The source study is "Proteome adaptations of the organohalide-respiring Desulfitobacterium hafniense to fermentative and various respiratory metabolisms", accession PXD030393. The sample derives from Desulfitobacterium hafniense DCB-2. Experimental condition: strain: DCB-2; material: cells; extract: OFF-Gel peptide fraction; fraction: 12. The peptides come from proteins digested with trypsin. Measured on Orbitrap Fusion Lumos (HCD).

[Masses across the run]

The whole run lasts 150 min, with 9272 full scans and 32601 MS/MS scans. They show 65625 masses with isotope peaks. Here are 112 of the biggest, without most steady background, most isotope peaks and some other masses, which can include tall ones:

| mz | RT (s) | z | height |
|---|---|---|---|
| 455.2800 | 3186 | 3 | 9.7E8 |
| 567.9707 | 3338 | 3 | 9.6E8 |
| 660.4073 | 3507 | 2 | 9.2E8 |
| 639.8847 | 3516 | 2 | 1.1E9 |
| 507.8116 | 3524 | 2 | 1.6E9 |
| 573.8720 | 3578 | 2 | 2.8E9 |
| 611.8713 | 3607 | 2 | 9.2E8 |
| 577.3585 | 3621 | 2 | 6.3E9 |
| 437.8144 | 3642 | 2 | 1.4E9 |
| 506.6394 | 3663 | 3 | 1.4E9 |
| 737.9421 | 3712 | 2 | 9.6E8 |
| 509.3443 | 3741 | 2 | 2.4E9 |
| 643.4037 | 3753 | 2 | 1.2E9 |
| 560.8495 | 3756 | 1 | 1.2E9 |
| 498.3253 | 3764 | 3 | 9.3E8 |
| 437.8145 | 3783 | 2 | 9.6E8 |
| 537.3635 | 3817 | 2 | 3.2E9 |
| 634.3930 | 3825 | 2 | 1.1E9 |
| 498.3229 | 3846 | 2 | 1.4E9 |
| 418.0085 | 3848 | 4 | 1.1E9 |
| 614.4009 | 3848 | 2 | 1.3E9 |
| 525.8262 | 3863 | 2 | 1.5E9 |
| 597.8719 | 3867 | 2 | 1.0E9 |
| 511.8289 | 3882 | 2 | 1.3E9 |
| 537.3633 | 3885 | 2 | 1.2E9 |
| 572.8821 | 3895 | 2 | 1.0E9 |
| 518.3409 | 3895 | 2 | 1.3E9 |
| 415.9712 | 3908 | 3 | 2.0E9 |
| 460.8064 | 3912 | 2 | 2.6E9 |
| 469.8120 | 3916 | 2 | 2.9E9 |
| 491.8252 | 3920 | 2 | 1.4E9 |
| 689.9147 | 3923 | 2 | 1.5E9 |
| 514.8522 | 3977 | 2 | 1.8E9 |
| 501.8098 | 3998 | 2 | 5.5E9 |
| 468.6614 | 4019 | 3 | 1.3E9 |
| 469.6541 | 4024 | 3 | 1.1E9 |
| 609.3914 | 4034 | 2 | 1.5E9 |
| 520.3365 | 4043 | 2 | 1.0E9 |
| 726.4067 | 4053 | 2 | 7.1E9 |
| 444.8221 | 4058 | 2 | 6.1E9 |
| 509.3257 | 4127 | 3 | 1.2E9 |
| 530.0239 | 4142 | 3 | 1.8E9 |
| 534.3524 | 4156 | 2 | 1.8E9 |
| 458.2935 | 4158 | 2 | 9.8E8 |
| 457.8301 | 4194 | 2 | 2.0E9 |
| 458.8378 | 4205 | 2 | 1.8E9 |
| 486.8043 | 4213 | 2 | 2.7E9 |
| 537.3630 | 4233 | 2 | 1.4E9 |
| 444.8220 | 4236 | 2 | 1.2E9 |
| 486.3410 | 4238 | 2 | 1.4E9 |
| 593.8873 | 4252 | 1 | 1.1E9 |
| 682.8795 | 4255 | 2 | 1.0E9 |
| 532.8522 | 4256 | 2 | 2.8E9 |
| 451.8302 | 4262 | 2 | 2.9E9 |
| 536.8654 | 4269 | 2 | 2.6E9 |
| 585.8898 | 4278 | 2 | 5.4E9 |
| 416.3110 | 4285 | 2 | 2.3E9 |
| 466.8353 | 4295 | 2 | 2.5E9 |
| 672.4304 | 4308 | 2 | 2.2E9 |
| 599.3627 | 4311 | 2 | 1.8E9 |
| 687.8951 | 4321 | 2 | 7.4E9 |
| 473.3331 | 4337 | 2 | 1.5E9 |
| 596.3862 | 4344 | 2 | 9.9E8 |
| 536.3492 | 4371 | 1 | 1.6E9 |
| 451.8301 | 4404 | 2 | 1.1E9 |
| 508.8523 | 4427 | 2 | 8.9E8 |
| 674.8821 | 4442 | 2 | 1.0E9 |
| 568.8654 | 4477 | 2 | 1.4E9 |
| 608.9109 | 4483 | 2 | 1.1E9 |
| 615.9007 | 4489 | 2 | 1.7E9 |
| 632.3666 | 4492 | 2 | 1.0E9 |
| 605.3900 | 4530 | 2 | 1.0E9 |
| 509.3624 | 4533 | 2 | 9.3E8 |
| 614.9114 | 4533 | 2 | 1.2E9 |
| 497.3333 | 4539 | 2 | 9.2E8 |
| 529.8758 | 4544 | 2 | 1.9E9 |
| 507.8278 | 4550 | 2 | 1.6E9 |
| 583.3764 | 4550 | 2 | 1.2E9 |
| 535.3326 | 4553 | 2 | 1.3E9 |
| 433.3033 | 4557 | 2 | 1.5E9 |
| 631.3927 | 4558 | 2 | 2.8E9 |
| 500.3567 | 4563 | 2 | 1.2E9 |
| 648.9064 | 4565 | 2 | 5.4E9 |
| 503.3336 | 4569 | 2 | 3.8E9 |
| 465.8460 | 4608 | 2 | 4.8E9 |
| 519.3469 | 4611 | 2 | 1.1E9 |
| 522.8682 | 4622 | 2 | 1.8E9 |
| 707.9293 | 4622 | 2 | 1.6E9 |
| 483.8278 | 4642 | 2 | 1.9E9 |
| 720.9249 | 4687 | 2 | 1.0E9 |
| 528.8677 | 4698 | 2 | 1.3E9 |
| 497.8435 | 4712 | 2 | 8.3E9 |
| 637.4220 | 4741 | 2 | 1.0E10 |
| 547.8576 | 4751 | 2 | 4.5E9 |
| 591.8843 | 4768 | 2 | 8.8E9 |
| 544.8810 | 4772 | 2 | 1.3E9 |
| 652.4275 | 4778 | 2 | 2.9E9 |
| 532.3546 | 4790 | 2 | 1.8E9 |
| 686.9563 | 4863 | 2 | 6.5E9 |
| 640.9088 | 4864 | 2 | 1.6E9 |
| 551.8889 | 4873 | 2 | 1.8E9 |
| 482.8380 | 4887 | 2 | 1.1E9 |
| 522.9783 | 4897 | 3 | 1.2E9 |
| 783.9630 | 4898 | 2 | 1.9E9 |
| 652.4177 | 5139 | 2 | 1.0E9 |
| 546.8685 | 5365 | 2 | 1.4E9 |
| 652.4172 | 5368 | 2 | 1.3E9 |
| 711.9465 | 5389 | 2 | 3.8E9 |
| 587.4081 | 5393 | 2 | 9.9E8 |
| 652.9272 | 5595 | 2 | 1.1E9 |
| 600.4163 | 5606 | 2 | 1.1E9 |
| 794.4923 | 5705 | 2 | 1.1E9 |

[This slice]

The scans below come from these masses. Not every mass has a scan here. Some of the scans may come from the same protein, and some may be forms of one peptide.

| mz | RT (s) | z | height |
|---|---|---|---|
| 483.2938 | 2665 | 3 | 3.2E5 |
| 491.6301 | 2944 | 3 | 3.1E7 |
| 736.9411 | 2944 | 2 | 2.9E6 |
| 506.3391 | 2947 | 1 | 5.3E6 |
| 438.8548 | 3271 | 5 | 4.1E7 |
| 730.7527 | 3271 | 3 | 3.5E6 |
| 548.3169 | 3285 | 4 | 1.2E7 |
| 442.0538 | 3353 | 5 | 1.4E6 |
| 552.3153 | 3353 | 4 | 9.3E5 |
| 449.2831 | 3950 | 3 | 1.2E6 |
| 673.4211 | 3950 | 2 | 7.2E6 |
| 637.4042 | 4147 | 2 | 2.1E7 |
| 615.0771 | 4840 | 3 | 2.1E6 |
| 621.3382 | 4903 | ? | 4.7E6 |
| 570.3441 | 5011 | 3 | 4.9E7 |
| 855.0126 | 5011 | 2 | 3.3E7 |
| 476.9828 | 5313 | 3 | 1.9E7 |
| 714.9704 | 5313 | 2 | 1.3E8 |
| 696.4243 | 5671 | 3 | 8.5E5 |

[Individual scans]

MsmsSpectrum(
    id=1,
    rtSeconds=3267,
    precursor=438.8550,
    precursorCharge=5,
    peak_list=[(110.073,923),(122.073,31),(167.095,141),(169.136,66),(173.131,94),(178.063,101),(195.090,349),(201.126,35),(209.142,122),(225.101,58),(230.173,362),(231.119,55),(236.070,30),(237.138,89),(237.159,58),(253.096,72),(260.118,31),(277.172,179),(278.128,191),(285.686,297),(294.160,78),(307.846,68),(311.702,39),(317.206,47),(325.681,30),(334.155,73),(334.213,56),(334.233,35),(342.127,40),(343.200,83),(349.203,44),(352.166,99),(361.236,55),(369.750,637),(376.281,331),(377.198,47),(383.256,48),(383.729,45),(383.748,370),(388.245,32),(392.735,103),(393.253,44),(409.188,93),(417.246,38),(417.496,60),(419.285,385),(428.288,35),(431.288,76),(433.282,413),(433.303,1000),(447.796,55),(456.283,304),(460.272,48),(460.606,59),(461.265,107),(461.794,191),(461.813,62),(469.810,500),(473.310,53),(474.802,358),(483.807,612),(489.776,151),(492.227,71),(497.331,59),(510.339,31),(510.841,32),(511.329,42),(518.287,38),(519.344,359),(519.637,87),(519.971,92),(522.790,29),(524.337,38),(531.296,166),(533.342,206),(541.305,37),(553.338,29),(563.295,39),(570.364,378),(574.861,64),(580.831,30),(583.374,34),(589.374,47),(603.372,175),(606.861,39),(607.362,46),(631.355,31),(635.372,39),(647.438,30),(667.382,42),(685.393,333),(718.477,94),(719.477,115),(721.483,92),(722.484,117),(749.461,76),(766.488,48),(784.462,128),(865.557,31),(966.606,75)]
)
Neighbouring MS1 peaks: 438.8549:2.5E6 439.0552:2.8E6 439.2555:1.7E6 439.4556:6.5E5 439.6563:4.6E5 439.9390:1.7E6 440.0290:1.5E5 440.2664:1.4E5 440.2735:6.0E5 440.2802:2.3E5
Interpretation: (tmt)-SRPPVVTVM(ox)GHVDHGK(tmt)
ID confidence: very strong, 99%
Also possible: n/a
Fragment matches: 433.30 is y2 | 110.07 is imm. H | 483.81 is b7²⁺ | 433.28 is b6²⁺ | 570.36 is b3 | 383.75 is b5²⁺ | 230.17 is tag ion | 474.80 is b7-H2O²⁺ | 195.09 is internal GH | 685.39 is y4 | 376.28 is y1 | 456.28 is b2-NH3 | 285.69 is b3²⁺ | 533.34 is b8²⁺ | 277.17 is b3-NH3²⁺ | 531.30 is y8-CH4SO²⁺ | 489.78 is y7²⁺ | 167.10 is internal GH-CO | 784.46 is y5 | 209.14 is internal HV-CO | 461.27 is y6²⁺ | 392.74 is y5²⁺ | 352.17 is internal HVD | 173.13 is internal VT-CO | 409.19 is internal GHVD | 237.14 is internal HV | 343.20 is y4²⁺ | 294.16 is internal GHV | 749.46 is b5-NH3 | 966.61 is b7 | 253.10 is internal DH | 307.85 is y6³⁺ | 237.16 is b2²⁺ | 225.10 is internal DH-CO | 334.21 is b4²⁺ | 473.31 is b2 | 766.49 is b5 | 317.21 is b1 | 607.36 is b9²⁺ iso1 | 383.73 is y5-H2O²⁺ | 393.25 is internal PPVV | 667.38 is y4-H2O | 342.13 is internal M(ox)GH | 563.30 is y8²⁺ | 606.86 is b9²⁺ | 635.37 is b10²⁺ | 524.34 is b8-H2O²⁺ | 201.13 is internal VT | 865.56 is b6 | 553.34 is b3-NH3

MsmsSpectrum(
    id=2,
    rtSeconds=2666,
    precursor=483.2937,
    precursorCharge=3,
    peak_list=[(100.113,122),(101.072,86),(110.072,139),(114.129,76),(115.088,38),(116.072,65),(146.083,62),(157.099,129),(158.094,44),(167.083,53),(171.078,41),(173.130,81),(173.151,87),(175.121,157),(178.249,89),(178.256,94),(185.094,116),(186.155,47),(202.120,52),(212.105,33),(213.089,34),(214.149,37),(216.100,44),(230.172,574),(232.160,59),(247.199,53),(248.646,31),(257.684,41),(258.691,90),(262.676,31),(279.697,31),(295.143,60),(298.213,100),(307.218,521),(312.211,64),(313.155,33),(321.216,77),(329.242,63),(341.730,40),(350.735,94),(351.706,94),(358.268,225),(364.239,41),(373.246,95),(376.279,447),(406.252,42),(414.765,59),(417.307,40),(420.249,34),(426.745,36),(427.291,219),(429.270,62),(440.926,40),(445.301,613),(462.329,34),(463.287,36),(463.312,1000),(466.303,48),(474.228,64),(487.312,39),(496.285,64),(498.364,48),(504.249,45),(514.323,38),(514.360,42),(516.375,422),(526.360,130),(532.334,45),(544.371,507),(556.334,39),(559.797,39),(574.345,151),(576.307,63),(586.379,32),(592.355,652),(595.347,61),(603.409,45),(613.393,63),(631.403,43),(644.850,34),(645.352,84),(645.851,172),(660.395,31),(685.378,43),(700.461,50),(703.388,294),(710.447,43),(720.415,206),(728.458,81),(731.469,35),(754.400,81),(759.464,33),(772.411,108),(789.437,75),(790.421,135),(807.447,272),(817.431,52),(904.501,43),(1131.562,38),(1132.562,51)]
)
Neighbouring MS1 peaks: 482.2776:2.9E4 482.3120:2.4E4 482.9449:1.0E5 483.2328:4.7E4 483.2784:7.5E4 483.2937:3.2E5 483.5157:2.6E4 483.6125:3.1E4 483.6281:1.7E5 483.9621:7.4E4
Interpretation: K(tmt)SVPSQESK(tmt)
ID confidence: strong, 85%
Also possible: (tmt)-KSVPSQESK(tmt) - very weak, 15%
Too few site-determining ions to place the modification firmly.
Fragment matches, taking the likeliest candidate: 463.31 is y2 | 592.36 is y3 | 445.30 is b2 | 230.17 is tag ion | 544.37 is b3 | 376.28 is y1 | 516.38 is a3 | 703.39 is y4-NH3 | 807.45 is y5 | 358.27 is y1-H2O | 427.29 is b2-H2O | 720.42 is y4 | 574.35 is y3-H2O | 790.42 is y5-NH3 | 526.36 is b3-H2O | 157.10 is internal PS-CO | 185.09 is internal PS | 351.71 is y4-H2O²⁺ | 101.07 is imm. Q | 728.46 is b5 | 321.22 is b4²⁺ | 789.44 is y5-H2O | 312.21 is b4-H2O²⁺ | 295.14 is internal PSQ-H2O | 232.16 is y2²⁺ | 167.08 is internal PS-H2O | 700.46 is a5 | 216.10 is internal SQ | 710.45 is b5-H2O | 904.50 is y6 | 417.31 is a2 | 214.15 is b2-H2O²⁺ | 420.25 is b6-NH3²⁺ | 313.16 is internal PSQ

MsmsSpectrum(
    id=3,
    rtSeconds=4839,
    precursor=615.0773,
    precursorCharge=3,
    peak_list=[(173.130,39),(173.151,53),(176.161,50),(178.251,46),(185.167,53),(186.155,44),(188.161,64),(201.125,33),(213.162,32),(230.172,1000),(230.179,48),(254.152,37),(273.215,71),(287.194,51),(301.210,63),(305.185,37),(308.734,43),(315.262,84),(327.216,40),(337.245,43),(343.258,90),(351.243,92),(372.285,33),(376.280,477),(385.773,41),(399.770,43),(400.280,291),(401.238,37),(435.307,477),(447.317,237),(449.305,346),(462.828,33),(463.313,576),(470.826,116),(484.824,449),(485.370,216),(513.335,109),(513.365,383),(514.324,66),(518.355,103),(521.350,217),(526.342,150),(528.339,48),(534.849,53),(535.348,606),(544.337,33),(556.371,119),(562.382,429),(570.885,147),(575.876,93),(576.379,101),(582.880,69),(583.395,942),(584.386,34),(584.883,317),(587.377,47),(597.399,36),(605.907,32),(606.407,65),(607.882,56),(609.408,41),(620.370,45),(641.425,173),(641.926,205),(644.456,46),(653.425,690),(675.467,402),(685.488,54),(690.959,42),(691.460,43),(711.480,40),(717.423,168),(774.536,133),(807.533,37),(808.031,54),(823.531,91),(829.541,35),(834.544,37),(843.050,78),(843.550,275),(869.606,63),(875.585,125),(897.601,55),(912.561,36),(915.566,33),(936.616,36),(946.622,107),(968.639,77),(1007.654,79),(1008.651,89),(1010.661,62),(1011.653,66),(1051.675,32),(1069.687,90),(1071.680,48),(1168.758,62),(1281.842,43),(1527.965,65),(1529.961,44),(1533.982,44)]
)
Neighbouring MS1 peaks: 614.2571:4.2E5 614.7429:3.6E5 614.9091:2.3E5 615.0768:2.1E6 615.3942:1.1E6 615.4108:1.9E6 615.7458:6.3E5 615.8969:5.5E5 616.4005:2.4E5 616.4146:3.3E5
Interpretation: (tmt)-GK(tmt)GPVATVLVSK(tmt)
ID confidence: very strong, 99%
Also possible: n/a
Fragment matches: 230.17 is tag ion | 535.35 is b7²⁺ | 463.31 is y2 | 376.28 is y1 | 484.82 is b6²⁺ | 562.38 is y3 | 675.47 is y4 | 449.31 is b5²⁺ | 584.88 is b8²⁺ | 641.93 is b9²⁺ iso1 | 641.43 is b9²⁺ | 526.34 is b7-H2O²⁺ | 774.54 is y5 | 875.59 is y6 | 946.62 is y7 | 576.38 is b8-H2O²⁺ iso1 | 575.88 is b8-H2O²⁺ | 351.24 is b3²⁺ | 1069.69 is b7 | 968.64 is b6 | 869.61 is a5 | 1168.76 is b8 | 897.60 is b5 | 287.19 is b1 | 644.46 is b2 | 1281.84 is b9 | 691.46 is b10²⁺ iso1 | 399.77 is b4²⁺ | 690.96 is b10²⁺ | 609.41 is precursor-NH3³⁺ | 254.15 is internal GPV | 1051.68 is b7-H2O

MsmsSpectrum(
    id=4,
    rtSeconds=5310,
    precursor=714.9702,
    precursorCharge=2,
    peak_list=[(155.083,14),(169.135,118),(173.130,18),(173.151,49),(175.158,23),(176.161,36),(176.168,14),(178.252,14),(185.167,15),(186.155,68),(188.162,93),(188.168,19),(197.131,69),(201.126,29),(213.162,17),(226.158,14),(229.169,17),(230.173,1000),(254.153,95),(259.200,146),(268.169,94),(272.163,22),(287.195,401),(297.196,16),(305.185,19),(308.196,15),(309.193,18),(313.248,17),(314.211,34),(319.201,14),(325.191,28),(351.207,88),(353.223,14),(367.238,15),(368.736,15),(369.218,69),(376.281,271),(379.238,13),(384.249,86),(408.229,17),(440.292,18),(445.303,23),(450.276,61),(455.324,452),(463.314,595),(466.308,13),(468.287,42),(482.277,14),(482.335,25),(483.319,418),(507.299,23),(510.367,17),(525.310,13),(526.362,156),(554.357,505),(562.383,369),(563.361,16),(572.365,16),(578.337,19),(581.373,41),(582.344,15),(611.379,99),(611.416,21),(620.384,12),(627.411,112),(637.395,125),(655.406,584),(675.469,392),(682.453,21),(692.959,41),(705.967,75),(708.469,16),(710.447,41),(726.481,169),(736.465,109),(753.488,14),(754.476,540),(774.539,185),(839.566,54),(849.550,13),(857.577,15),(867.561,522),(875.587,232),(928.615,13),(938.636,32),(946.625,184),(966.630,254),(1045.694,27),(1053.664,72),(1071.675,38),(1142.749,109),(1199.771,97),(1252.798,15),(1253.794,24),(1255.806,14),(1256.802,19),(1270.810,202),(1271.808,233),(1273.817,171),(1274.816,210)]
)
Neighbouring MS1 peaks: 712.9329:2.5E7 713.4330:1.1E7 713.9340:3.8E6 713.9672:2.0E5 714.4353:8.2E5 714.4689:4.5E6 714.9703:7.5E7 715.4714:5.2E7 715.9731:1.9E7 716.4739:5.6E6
Against scan 3, this peptide measures about 414.28 Da lighter. Recurring here: that scan's b1, y1, y2, y3, y4, y5, y6 and y7. Shifted by that mass: scan 3's b5 to 483.32 (b3 here), b6 to 554.36 (b4 here), b7 to 655.41 (b5 here), b8 to 754.48 (b6 here), b9 to 867.56 (b7 here).
Interpretation: (tmt)-GPVATVLVSK(tmt)
ID confidence: very strong, 99%
Also possible: n/a
Fragment matches: 230.17 is tag ion | 463.31 is y2 | 655.41 is b5 | 754.48 is b6 | 867.56 is b7 | 554.36 is b4 | 455.32 is a3 | 483.32 is b3 | 287.20 is b1 | 675.47 is y4 | 562.38 is y3 | 376.28 is y1 | 966.63 is b8 | 875.59 is y6 | 774.54 is y5 | 946.63 is y7 | 726.48 is a6 | 526.36 is a4 | 259.20 is a1 | 637.40 is b5-H2O | 169.14 is internal PV-CO | 627.41 is a5 | 736.47 is b6-H2O | 1142.75 is y9 | 254.15 is internal VAT-H2O | 268.17 is internal PVA | 384.25 is b2 | 705.97 is precursor-H2O²⁺ | 1053.66 is b9 | 197.13 is internal PV | 369.22 is internal PVAT | 839.57 is a7 | 468.29 is internal PVATV | 581.37 is internal PVATVL | 314.21 is internal TVL | 938.64 is a8 | 201.13 is internal TV | 1045.69 is y8 | 445.30 is y2-H2O | 272.16 is internal VAT | 173.13 is internal TV-CO | 213.16 is internal VL | 563.36 is y9-NH3²⁺ | 185.17 is internal VL-CO | 857.58 is y6-H2O | 849.55 is b7-H2O | 928.62 is y7-H2O

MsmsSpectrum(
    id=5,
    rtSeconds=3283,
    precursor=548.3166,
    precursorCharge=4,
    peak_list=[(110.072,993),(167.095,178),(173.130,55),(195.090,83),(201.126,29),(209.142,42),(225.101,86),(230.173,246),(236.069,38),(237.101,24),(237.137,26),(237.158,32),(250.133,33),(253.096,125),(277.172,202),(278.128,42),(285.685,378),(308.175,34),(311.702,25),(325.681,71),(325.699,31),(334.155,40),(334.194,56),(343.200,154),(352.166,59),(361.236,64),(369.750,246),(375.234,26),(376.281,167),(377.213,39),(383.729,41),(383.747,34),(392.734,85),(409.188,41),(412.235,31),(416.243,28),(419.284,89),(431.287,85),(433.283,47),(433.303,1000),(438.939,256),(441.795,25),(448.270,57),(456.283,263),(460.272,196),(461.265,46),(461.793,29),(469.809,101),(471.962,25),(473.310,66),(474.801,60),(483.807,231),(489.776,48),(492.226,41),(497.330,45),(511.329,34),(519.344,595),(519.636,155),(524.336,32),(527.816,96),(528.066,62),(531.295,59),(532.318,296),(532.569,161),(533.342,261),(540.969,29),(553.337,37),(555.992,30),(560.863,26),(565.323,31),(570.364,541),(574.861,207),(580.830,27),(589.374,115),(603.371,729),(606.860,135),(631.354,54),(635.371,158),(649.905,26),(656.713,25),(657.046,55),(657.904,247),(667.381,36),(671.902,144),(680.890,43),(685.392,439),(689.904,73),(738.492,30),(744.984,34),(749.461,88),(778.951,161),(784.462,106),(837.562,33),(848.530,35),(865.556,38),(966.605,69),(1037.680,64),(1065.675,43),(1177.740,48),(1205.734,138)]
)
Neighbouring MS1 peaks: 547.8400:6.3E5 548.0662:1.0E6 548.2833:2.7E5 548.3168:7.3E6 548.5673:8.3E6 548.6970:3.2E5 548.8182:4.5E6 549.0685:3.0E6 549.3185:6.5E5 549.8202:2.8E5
Same neutral mass as scan 1, at another charge and at about the same time. Recurring here: scan 1's y1, y2, y4, y4²⁺, y5, y5²⁺, y6²⁺ and y7²⁺.
Interpretation: (tmt)-SRPPVVTVM(ox)GHVDHGK(tmt)
ID confidence: very strong, 99%
Also possible: n/a
Fragment matches: 433.30 is y2 | 110.07 is imm. H | 570.36 is b3 | 685.39 is y4 | 285.69 is b3²⁺ | 532.32 is precursor-CH4SO⁴⁺ | 456.28 is b2-NH3 | 533.34 is b8²⁺ | 230.17 is tag ion | 483.81 is b7²⁺ | 277.17 is b3-NH3²⁺ | 167.10 is internal GH-CO | 376.28 is y1 | 532.57 is precursor-CH4SO⁴⁺ iso1 | 635.37 is b10²⁺ | 343.20 is y4²⁺ | 1205.73 is b10-CH4SO | 606.86 is b9²⁺ | 253.10 is internal DH | 784.46 is y5 | 749.46 is b5-NH3 | 225.10 is internal DH-CO | 392.73 is y5²⁺ | 195.09 is internal GH | 966.61 is b7 | 473.31 is b2 | 1037.68 is a8 | 474.80 is b7-H2O²⁺ | 352.17 is internal HVD | 334.19 is y4-H2O²⁺ | 173.13 is internal VT-CO | 489.78 is y7²⁺ | 433.28 is b6²⁺ | 461.27 is y6²⁺ | 1065.68 is b8 | 209.14 is internal HV-CO | 409.19 is internal GHVD | 383.73 is y5-H2O²⁺ | 865.56 is b6 | 553.34 is b3-NH3 | 667.38 is y4-H2O | 848.53 is b6-NH3 | 383.75 is b5²⁺ | 837.56 is a6 | 524.34 is b8-H2O²⁺ | 237.16 is b2²⁺ | 325.70 is b4-NH3²⁺ | 201.13 is internal VT | 540.97 is b13³⁺ | 237.14 is internal HV | 375.23 is b5-NH3²⁺

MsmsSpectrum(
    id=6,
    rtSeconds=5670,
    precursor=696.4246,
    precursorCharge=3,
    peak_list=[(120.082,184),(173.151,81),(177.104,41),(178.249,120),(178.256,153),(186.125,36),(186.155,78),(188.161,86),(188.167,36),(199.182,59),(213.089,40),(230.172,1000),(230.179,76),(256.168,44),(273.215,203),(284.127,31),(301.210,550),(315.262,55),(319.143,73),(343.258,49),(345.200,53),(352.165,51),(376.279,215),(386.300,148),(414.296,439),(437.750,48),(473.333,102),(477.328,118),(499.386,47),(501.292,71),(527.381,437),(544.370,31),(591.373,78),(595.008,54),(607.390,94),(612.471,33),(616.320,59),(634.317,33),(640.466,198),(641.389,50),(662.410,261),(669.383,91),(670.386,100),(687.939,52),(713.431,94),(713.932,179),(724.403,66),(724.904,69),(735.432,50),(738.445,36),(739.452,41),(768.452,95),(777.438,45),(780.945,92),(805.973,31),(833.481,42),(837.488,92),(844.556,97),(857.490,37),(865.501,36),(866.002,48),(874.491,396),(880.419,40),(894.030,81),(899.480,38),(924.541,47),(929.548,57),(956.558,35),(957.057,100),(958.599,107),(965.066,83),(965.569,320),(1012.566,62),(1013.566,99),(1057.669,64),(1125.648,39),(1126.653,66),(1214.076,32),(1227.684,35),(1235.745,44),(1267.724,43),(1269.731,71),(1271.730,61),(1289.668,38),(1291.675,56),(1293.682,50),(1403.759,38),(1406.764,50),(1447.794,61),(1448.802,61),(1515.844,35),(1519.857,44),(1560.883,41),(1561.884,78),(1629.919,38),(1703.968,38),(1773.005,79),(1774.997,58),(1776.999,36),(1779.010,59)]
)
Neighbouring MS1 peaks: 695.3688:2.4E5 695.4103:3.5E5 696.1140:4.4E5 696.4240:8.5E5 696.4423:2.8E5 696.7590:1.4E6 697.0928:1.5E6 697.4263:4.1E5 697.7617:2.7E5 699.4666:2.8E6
Interpretation: (tmt)-AIIIGFNVRPDANTK(tmt)
ID confidence: very strong, 99%
Also possible: n/a
Fragment matches: 230.17 is tag ion | 301.21 is b1 | 414.30 is b2 | 527.38 is b3 | 874.49 is y6 | 662.41 is y4 | 376.28 is y1 | 273.22 is a1 | 640.47 is b4 | 120.08 is imm. F | 386.30 is a2 | 477.33 is y2 | 958.60 is b7 | 1013.57 is y7-NH3 | 844.56 is b6 | 607.39 is b9²⁺ | 713.43 is b11²⁺ | 780.95 is y12²⁺ | 837.49 is y13²⁺ | 894.03 is y14²⁺ | 591.37 is y3 | 319.14 is internal GFN | 724.90 is y11²⁺ iso1 | 724.40 is y11²⁺ | 1057.67 is b8 | 1448.80 is y11 iso1 | 1447.79 is y11 | 437.75 is y6²⁺ | 499.39 is a3 | 777.44 is y5 | 1560.88 is y12 | 213.09 is internal PD | 612.47 is a4 | 805.97 is b13²⁺ | 284.13 is internal PDA

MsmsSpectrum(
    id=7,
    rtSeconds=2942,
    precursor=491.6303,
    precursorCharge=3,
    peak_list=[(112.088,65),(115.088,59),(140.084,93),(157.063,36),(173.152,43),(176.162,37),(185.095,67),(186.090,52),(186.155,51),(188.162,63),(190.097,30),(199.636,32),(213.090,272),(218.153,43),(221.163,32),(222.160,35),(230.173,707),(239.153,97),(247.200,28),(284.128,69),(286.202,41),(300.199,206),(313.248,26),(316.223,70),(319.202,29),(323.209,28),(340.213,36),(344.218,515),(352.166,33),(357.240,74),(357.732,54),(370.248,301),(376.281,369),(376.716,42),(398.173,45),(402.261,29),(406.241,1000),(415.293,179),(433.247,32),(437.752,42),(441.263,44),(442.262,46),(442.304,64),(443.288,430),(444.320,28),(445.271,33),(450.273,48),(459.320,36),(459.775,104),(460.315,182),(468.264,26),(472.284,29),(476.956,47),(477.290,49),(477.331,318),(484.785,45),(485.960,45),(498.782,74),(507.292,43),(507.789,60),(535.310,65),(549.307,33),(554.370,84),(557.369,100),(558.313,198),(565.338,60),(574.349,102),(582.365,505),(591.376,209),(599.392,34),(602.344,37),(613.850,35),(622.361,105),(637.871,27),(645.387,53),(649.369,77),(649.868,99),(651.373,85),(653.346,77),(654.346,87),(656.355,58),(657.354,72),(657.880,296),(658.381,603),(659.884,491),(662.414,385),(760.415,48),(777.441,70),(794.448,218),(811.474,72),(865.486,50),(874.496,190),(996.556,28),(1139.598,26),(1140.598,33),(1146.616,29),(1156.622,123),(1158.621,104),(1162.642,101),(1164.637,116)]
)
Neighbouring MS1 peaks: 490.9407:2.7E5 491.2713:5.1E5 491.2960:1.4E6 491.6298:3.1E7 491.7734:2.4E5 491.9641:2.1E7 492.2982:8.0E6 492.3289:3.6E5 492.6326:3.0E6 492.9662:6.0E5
Against scan 6, the neutral mass is about 614.38 Da lighter. The peaks in common include that scan's y1, y2, y3, y4, y5, y6 and y6²⁺. Moved by the same mass, divided by the ion's charge: that scan's b7 to 344.22 (b1 here), b8 to 443.29 (b2 here), b9²⁺ to 300.20 (b3²⁺ here), b11²⁺ to 406.24 (b5²⁺ here), b13²⁺ to 498.78 (b7²⁺ here).
Interpretation: (tmt)-NVRPDANTK(tmt)
ID confidence: very strong, 99%
Also possible: n/a
Fragment matches: 406.24 is b5²⁺ | 230.17 is tag ion | 344.22 is b1 | 582.37 is b3-NH3 | 443.29 is b2 | 662.41 is y4 | 376.28 is y1 | 477.33 is y2 | 213.09 is internal PD | 794.45 is b5-NH3 | 591.38 is y3 | 300.20 is b3²⁺ | 874.50 is y6 | 415.29 is a2 | 574.35 is y3-NH3 | 498.78 is b7²⁺ | 811.47 is b5 | 316.22 is a1 | 777.44 is y5 | 284.13 is internal PDA | 185.10 is internal PD-CO | 112.09 is imm. R-NH3 | 565.34 is y8²⁺ | 645.39 is y4-NH3 | 186.09 is internal AN | 865.49 is b6-NH3 | 760.42 is y5-NH3 | 398.17 is internal PDAN | 485.96 is precursor-NH3³⁺ | 507.29 is y7-NH3²⁺ | 437.75 is y6²⁺ | 340.21 is b4-NH3²⁺ | 459.32 is y2-H2O | 599.39 is b3 | 549.31 is b8²⁺ | 433.25 is b6-NH3²⁺ | 996.56 is b7 | 468.26 is internal VRPD

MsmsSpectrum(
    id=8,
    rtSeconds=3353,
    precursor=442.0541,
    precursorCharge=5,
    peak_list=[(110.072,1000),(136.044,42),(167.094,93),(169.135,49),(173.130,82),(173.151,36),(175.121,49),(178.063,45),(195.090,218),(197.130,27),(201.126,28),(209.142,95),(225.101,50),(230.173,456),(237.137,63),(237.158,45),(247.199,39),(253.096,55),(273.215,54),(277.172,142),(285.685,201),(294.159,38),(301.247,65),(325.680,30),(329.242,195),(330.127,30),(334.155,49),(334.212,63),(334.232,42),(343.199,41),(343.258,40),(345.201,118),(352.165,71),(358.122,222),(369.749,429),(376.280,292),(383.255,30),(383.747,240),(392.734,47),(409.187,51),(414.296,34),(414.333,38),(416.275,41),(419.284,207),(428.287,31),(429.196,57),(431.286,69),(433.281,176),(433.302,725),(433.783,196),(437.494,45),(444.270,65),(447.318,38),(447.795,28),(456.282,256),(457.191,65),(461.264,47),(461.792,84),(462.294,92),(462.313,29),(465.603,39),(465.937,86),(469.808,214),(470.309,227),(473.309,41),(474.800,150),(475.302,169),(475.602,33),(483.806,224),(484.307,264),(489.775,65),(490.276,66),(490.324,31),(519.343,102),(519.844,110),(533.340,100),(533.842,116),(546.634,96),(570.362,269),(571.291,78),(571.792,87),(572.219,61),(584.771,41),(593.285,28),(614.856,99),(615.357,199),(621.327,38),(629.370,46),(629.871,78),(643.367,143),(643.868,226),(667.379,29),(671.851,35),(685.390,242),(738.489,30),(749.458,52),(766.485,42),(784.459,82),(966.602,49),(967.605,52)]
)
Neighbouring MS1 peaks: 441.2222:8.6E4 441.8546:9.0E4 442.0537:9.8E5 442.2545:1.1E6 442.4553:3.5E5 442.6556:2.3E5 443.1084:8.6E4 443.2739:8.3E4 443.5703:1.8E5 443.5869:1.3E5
Against scan 1, this peptide measures about 16.00 Da heavier. Recurring here: that scan's y1, y2, y4, y4²⁺, y5, y5²⁺, y6²⁺ and y7²⁺. Moved by the same mass, divided by the ion's charge: that scan's b9²⁺ to 614.86, b10²⁺ to 643.37, y8²⁺ to 571.29.
Interpretation: (tmt)-SRPPVVTVM(diox)GHVDHGK(tmt)
ID confidence: strong, 90%
Also possible: n/a
Fragment matches: 110.07 is imm. H | 433.30 is y2 | 230.17 is tag ion | 376.28 is y1 | 570.36 is b3 | 484.31 is b7²⁺ iso1 | 456.28 is b2-NH3 | 685.39 is y4 | 383.75 is b5²⁺ | 483.81 is b7²⁺ | 358.12 is internal M(diox)GH | 195.09 is internal GH | 285.69 is b3²⁺ | 433.28 is b6²⁺ | 475.30 is b7-H2O²⁺ iso1 | 474.80 is b7-H2O²⁺ | 643.37 is b10²⁺ | 277.17 is b3-NH3²⁺ | 533.84 is b8²⁺ iso1 | 533.34 is b8²⁺ | 614.86 is b9²⁺ | 209.14 is internal HV-CO | 167.09 is internal GH-CO | 571.79 is y8²⁺ iso1 | 173.13 is internal VT-CO | 784.46 is y5 | 571.29 is y8²⁺ | 352.17 is internal HVD | 490.28 is y7²⁺ iso1 | 489.78 is y7²⁺ | 457.19 is internal VM(diox)GH | 237.14 is internal HV | 334.21 is b4²⁺ | 253.10 is internal DH | 967.61 is b7 iso1 | 749.46 is b5-NH3 | 409.19 is internal GHVD | 225.10 is internal DH-CO | 169.14 is internal PV-CO | 966.60 is b7 | 392.73 is y5²⁺ | 461.26 is y6²⁺ | 237.16 is b2²⁺ | 766.49 is b5 | 473.31 is b2 | 416.28 is y2-NH3 | 343.20 is y4²⁺ | 294.16 is internal GHV | 738.49 is a5 | 667.38 is y4-H2O | 201.13 is internal VT | 197.13 is internal PV

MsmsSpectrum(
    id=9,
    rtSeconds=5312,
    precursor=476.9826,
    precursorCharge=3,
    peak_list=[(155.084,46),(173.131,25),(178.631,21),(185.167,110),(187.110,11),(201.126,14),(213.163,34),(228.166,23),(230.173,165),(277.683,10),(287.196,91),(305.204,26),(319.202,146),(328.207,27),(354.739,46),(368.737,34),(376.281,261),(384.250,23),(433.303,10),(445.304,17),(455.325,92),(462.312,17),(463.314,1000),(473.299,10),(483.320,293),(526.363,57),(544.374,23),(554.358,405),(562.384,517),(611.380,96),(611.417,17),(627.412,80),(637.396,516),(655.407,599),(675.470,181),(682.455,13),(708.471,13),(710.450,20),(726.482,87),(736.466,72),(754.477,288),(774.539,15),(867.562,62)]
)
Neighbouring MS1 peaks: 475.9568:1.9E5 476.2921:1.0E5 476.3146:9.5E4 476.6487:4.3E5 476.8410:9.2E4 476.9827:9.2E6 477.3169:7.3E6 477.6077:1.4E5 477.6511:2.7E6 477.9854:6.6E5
Same neutral mass as scan 4, in a different charge state and at about the same time. Shared peaks include that scan's b5, b6, b7, y1, y2, y3, y4 and y5.
Interpretation: (tmt)-GPVATVLVSK(tmt)
ID confidence: very strong, 99%
Also possible: n/a
Fragment matches: 463.31 is y2 | 655.41 is b5 | 562.38 is y3 | 637.40 is b5-H2O | 554.36 is b4 | 483.32 is b3 | 754.48 is b6 | 376.28 is y1 | 675.47 is y4 | 230.17 is tag ion | 185.17 is internal VL-CO | 455.33 is a3 | 287.20 is b1 | 726.48 is a6 | 627.41 is a5 | 736.47 is b6-H2O | 867.56 is b7 | 526.36 is a4 | 213.16 is internal VL | 173.13 is internal TV-CO | 384.25 is b2 | 544.37 is y3-H2O | 445.30 is y2-H2O | 774.54 is y5 | 201.13 is internal TV | 187.11 is internal VS

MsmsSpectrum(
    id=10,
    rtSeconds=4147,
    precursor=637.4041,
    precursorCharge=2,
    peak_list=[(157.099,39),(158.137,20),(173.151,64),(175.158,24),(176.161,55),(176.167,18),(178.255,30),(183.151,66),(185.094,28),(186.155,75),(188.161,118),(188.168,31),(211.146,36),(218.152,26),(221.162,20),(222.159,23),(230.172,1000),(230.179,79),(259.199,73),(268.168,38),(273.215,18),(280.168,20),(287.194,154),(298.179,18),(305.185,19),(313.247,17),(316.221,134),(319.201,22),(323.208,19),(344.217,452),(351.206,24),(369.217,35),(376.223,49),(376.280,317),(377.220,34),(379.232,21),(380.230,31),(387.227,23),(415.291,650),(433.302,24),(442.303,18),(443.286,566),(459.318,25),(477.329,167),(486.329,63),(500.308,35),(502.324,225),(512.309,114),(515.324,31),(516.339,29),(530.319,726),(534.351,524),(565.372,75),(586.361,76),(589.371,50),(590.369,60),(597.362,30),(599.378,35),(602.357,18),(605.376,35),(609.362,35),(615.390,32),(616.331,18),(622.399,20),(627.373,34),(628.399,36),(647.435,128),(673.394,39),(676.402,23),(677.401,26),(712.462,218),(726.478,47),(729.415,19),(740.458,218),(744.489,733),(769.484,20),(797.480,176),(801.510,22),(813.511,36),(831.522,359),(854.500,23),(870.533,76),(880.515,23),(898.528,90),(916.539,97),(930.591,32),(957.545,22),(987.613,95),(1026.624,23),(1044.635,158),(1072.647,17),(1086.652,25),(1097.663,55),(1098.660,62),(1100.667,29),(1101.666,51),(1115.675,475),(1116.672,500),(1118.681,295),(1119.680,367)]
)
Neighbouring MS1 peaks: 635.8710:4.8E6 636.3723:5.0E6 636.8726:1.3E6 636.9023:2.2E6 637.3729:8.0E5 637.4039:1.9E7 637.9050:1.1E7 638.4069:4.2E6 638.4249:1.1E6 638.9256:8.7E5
Interpretation: (tmt)-GGVSPLGTK(tmt)
ID confidence: very strong, 99%
Also possible: n/a
Fragment matches: 230.17 is tag ion | 744.49 is y5 | 530.32 is b4 | 415.29 is a3 | 443.29 is b3 | 534.35 is y3 | 344.22 is b2 | 831.52 is y6 | 376.28 is y1 | 502.32 is a4 | 712.46 is a6 | 740.46 is b6 | 797.48 is b7 | 477.33 is y2 | 287.19 is b1 | 316.22 is a2 | 647.44 is y4 | 512.31 is b4-H2O | 987.61 is y8 | 898.53 is b8 | 870.53 is a8 | 259.20 is a1 | 183.15 is internal PL-CO | 726.48 is y5-H2O | 157.10 is internal GV | 268.17 is internal PLG | 211.15 is internal PL | 628.40 is precursor-H2O²⁺ | 813.51 is y6-H2O | 369.22 is internal PLGT | 609.36 is b5-H2O | 599.38 is a5 | 627.37 is b5 | 930.59 is y7 | 516.34 is y3-H2O | 185.09 is internal SP | 459.32 is y2-H2O | 880.52 is b8-H2O | 769.48 is a7 | 280.17 is internal SPL-H2O | 298.18 is internal SPL

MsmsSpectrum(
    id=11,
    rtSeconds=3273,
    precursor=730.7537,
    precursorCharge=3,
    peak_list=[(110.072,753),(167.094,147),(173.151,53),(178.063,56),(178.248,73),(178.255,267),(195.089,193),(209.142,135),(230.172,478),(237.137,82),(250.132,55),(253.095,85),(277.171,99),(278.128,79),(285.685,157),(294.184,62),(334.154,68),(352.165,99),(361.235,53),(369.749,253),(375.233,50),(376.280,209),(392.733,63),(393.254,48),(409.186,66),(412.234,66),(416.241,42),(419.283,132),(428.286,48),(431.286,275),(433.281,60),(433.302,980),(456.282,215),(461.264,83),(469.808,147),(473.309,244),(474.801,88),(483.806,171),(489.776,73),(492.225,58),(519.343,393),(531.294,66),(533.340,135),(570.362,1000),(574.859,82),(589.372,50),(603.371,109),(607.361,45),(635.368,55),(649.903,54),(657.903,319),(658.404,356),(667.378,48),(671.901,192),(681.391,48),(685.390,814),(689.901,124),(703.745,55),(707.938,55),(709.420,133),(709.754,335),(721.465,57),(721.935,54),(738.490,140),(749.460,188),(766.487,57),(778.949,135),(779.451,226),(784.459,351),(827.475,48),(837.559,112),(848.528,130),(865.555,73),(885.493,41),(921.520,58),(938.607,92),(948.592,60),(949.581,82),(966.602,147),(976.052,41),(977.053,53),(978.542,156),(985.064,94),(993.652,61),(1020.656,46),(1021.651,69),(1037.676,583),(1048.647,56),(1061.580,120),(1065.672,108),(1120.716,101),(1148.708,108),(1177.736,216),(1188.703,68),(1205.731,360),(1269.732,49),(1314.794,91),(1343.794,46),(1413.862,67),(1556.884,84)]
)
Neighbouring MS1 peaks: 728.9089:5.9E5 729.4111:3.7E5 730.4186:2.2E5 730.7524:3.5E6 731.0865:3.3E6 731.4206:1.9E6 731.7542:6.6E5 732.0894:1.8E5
The same neutral mass as scan 1, at another charge and at about the same time. Shared peaks include scan 1's b10²⁺, y1, y2, y4, y5, y5²⁺, y6²⁺ and y7²⁺.
Interpretation: (tmt)-SRPPVVTVM(ox)GHVDHGK(tmt)
ID confidence: very strong, 99%
Also possible: n/a
Fragment matches: 570.36 is b3 | 433.30 is y2 | 685.39 is y4 | 110.07 is imm. H | 1037.68 is a8 | 230.17 is tag ion | 1205.73 is b10-CH4SO | 784.46 is y5 | 473.31 is b2 | 456.28 is b2-NH3 | 376.28 is y1 | 195.09 is internal GH | 749.46 is b5-NH3 | 483.81 is b7²⁺ | 285.69 is b3²⁺ | 978.54 is y7 | 167.09 is internal GH-CO | 966.60 is b7 | 738.49 is a5 | 533.34 is b8²⁺ | 209.14 is internal HV-CO | 709.42 is precursor-CH4SO³⁺ | 848.53 is b6-NH3 | 1061.58 is y8-CH4SO | 837.56 is a6 | 1148.71 is b9-CH4SO | 1065.67 is b8 | 277.17 is b3-NH3²⁺ | 352.17 is internal HVD | 938.61 is a7 | 474.80 is b7-H2O²⁺ | 253.10 is internal DH | 1556.88 is y13-CH4SO | 461.26 is y6²⁺ | 949.58 is b7-NH3 | 237.14 is internal HV | 865.56 is b6 | 489.78 is y7²⁺ | 409.19 is internal GHVD | 392.73 is y5²⁺ | 294.18 is internal PPV | 948.59 is b7-H2O | 433.28 is b6²⁺ | 921.52 is y6 | 766.49 is b5 | 1048.65 is b8-NH3 | 635.37 is b10²⁺ | 375.23 is b5-NH3²⁺ | 1269.73 is b10 | 667.38 is y4-H2O | 393.25 is internal PPVV

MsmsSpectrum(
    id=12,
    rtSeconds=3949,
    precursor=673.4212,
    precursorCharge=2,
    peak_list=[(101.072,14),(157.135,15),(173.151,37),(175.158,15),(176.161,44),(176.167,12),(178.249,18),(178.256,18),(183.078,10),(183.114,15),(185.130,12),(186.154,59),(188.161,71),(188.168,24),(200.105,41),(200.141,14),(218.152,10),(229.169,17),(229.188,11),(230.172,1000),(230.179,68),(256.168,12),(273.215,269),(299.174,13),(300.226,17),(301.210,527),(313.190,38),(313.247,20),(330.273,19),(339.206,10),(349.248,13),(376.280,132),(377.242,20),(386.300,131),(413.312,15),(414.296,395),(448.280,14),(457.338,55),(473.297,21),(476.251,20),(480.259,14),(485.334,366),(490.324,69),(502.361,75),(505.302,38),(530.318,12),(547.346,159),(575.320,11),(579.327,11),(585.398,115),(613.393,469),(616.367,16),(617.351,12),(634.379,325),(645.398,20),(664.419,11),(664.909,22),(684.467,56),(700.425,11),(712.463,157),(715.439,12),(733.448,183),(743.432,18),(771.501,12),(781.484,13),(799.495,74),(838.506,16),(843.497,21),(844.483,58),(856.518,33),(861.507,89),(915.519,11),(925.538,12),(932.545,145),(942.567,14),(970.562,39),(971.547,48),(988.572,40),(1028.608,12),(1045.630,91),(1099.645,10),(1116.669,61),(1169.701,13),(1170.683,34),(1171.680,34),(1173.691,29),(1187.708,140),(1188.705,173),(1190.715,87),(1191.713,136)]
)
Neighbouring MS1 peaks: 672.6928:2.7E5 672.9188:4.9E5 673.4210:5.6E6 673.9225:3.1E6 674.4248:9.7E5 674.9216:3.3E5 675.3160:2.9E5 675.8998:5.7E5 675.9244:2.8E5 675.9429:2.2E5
Interpretation: (tmt)-ALAQVSGNK(tmt)
ID confidence: very strong, 99%
Also possible: n/a
Fragment matches: 230.17 is tag ion | 301.21 is b1 | 613.39 is b4 | 414.30 is b2 | 485.33 is b3 | 634.38 is y4 | 273.22 is a1 | 733.45 is y5 | 547.35 is y3 | 712.46 is b5 | 932.55 is y7 | 376.28 is y1 | 386.30 is a2 | 585.40 is a4 | 1045.63 is y8 | 861.51 is y6 | 799.50 is b6 | 490.32 is y2 | 844.48 is y6-NH3 | 684.47 is a5 | 457.34 is a3 | 200.11 is internal AQ | 970.56 is b8 | 313.19 is internal LAQ | 856.52 is b7 | 664.91 is precursor-NH3²⁺ | 473.30 is y2-NH3 | 843.50 is y6-H2O | 838.51 is b7-H2O | 616.37 is y4-H2O | 157.14 is internal LA-CO | 942.57 is a8 | 101.07 is imm. Q | 299.17 is internal AQV | 781.48 is b6-H2O | 185.13 is internal LA | 1028.61 is y8-NH3 | 617.35 is y4-NH3 | 530.32 is y3-NH3 | 771.50 is a6 | 715.44 is y5-H2O | 664.42 is precursor-H2O²⁺ | 915.52 is y7-NH3

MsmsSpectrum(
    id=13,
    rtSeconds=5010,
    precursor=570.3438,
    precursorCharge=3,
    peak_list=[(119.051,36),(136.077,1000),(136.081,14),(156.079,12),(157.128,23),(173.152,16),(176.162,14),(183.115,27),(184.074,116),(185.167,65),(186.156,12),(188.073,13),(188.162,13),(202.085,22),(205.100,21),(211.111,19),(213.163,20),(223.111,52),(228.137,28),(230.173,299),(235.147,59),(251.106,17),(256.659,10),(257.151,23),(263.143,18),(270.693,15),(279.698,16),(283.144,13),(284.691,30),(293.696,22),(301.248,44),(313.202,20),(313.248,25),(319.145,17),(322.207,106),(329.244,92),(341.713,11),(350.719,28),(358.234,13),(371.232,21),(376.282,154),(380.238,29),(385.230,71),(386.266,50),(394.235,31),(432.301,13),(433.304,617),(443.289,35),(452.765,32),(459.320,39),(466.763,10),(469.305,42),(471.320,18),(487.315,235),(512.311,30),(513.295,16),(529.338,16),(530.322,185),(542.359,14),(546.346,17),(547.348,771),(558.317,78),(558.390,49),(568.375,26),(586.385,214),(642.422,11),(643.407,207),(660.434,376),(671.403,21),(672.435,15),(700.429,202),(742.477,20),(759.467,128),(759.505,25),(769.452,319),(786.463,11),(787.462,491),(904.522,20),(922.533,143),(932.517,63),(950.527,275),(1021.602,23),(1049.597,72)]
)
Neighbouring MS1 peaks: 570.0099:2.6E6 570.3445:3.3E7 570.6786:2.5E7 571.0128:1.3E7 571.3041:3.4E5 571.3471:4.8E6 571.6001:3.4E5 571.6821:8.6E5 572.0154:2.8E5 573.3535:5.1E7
Interpretation: (tmt)-VGTVGGSYVLNGK(tmt)
ID confidence: very strong, 99%
Also possible: n/a
Fragment matches: 136.08 is imm. Y | 547.35 is y3 | 433.30 is y2 | 787.46 is b7 | 660.43 is y4 | 769.45 is b7-H2O | 230.17 is tag ion | 950.53 is b8 | 487.32 is b3 | 586.39 is b4 | 643.41 is b5 | 700.43 is b6 | 530.32 is y3-NH3 | 376.28 is y1 | 922.53 is a8 | 759.47 is a7 | 184.07 is internal GGS-H2O | 322.21 is y4-NH3²⁺ | 329.24 is b1 | 1049.60 is b9 | 185.17 is internal VL-CO | 932.52 is b8-H2O | 235.15 is internal YV-CO | 223.11 is internal SY-CO | 386.27 is b2 | 558.39 is a4 | 301.25 is a1 | 469.31 is b3-H2O | 459.32 is a3 | 228.14 is internal LN | 568.38 is b4-H2O | 759.51 is y5 | 1021.60 is a9 | 202.09 is internal GGS | 213.16 is internal VL | 742.48 is y5-NH3 | 263.14 is internal YV | 251.11 is internal SY | 529.34 is y3-H2O | 672.44 is a6 | 642.42 is y4-H2O

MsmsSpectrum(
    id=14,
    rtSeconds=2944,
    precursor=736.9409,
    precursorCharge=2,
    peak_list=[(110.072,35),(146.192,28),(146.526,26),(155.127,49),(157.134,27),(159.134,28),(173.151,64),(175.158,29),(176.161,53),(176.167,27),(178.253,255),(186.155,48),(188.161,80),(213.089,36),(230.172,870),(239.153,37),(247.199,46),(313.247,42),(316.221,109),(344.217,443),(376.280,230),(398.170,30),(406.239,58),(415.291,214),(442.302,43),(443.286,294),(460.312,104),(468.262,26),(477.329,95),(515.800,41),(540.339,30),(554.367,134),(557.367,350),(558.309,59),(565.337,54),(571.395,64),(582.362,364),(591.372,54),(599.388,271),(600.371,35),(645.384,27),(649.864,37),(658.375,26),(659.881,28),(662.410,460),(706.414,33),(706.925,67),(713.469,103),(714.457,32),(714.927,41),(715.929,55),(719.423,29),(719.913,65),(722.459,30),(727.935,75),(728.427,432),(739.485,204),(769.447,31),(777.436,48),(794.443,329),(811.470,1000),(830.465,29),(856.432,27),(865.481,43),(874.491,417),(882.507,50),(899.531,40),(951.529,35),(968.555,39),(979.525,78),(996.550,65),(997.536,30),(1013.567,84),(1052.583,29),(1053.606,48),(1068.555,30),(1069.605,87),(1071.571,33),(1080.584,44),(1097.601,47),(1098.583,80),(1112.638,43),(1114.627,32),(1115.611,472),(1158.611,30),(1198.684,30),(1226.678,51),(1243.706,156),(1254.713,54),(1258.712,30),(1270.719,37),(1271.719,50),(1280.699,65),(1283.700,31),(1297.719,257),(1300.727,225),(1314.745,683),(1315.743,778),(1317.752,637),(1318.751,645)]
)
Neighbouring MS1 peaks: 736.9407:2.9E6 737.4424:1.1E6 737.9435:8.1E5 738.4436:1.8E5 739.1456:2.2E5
The same neutral mass as scan 7, in a different charge state and at about the same time. Shared peaks include scan 7's b7, y1, y2, y3, y4, y5, y6 and y8²⁺.
Interpretation: (tmt)-NVRPDANTK(tmt)
ID confidence: very strong, 99%
Also possible: n/a
Fragment matches: 811.47 is b5 | 230.17 is tag ion | 662.41 is y4 | 344.22 is b1 | 728.43 is precursor-NH3²⁺ | 874.49 is y6 | 582.36 is b3-NH3 | 794.44 is b5-NH3 | 443.29 is b2 | 599.39 is b3 | 376.28 is y1 | 415.29 is a2 | 316.22 is a1 | 477.33 is y2 | 1069.61 is a8 | 1013.57 is y7-NH3 | 979.53 is b7-NH3 | 727.94 is precursor-H2O²⁺ | 996.55 is b7 | 571.40 is a3 | 406.24 is b5²⁺ | 565.34 is y8²⁺ | 591.37 is y3 | 882.51 is b6 | 777.44 is y5 | 1097.60 is b8 | 1080.58 is b8-NH3 | 1112.64 is y8-NH3 | 865.48 is b6-NH3 | 515.80 is y7²⁺ | 968.56 is a7 | 213.09 is internal PD | 398.17 is internal PDAN | 645.38 is y4-NH3 | 468.26 is internal VRPD

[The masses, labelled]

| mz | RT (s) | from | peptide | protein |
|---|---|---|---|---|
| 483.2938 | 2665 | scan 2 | K(tmt)SVPSQESK(tmt) (site uncertain) | infB |
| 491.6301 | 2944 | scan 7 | (tmt)-NVRPDANTK(tmt) | infB |
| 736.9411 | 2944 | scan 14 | (tmt)-NVRPDANTK(tmt) | infB |
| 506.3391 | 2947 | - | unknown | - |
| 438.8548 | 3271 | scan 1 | (tmt)-SRPPVVTVM(ox)GHVDHGK(tmt) | infB |
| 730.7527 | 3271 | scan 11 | (tmt)-SRPPVVTVM(ox)GHVDHGK(tmt) | infB |
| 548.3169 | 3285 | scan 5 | (tmt)-SRPPVVTVM(ox)GHVDHGK(tmt) | infB |
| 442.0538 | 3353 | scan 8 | (tmt)-SRPPVVTVM(diox)GHVDHGK(tmt) | infB |
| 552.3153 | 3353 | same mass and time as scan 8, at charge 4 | (tmt)-SRPPVVTVM(diox)GHVDHGK(tmt) | infB |
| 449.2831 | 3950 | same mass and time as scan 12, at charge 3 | (tmt)-ALAQVSGNK(tmt) | Cys-tRNA(Pro)/Cys-tRNA(Cys) deacylase (B8G0D7) |
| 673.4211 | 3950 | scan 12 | (tmt)-ALAQVSGNK(tmt) | Cys-tRNA(Pro)/Cys-tRNA(Cys) deacylase (B8G0D7) |
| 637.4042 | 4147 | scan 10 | (tmt)-GGVSPLGTK(tmt) | Cys-tRNA(Pro)/Cys-tRNA(Cys) deacylase (B8G0D7) |
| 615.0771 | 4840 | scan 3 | (tmt)-GK(tmt)GPVATVLVSK(tmt) | infB |
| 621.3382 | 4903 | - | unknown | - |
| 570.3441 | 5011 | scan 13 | (tmt)-VGTVGGSYVLNGK(tmt) | infB |
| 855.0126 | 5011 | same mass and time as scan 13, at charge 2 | (tmt)-VGTVGGSYVLNGK(tmt) | infB |
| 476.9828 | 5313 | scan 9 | (tmt)-GPVATVLVSK(tmt) | infB |
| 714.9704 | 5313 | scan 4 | (tmt)-GPVATVLVSK(tmt) | infB |
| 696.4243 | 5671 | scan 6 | (tmt)-AIIIGFNVRPDANTK(tmt) | infB |

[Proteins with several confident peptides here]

- Scans 1, 2, 3, 4, 5, 6, 7, 8, 9, 11, 13 and 14: 7 peptides of Translation initiation factor IF-2 (infB, Q24UI6). These scans cover residues 63-71, 471-486, 659-670, 823-837 and 891-903 of its 971 residues.
- Scans 10 and 12: 2 peptides of Cys-tRNA(Pro)/Cys-tRNA(Cys) deacylase (Dhaf_4879, B8G0D7). These scans cover residues 77-85 and 104-112 of its 162 residues.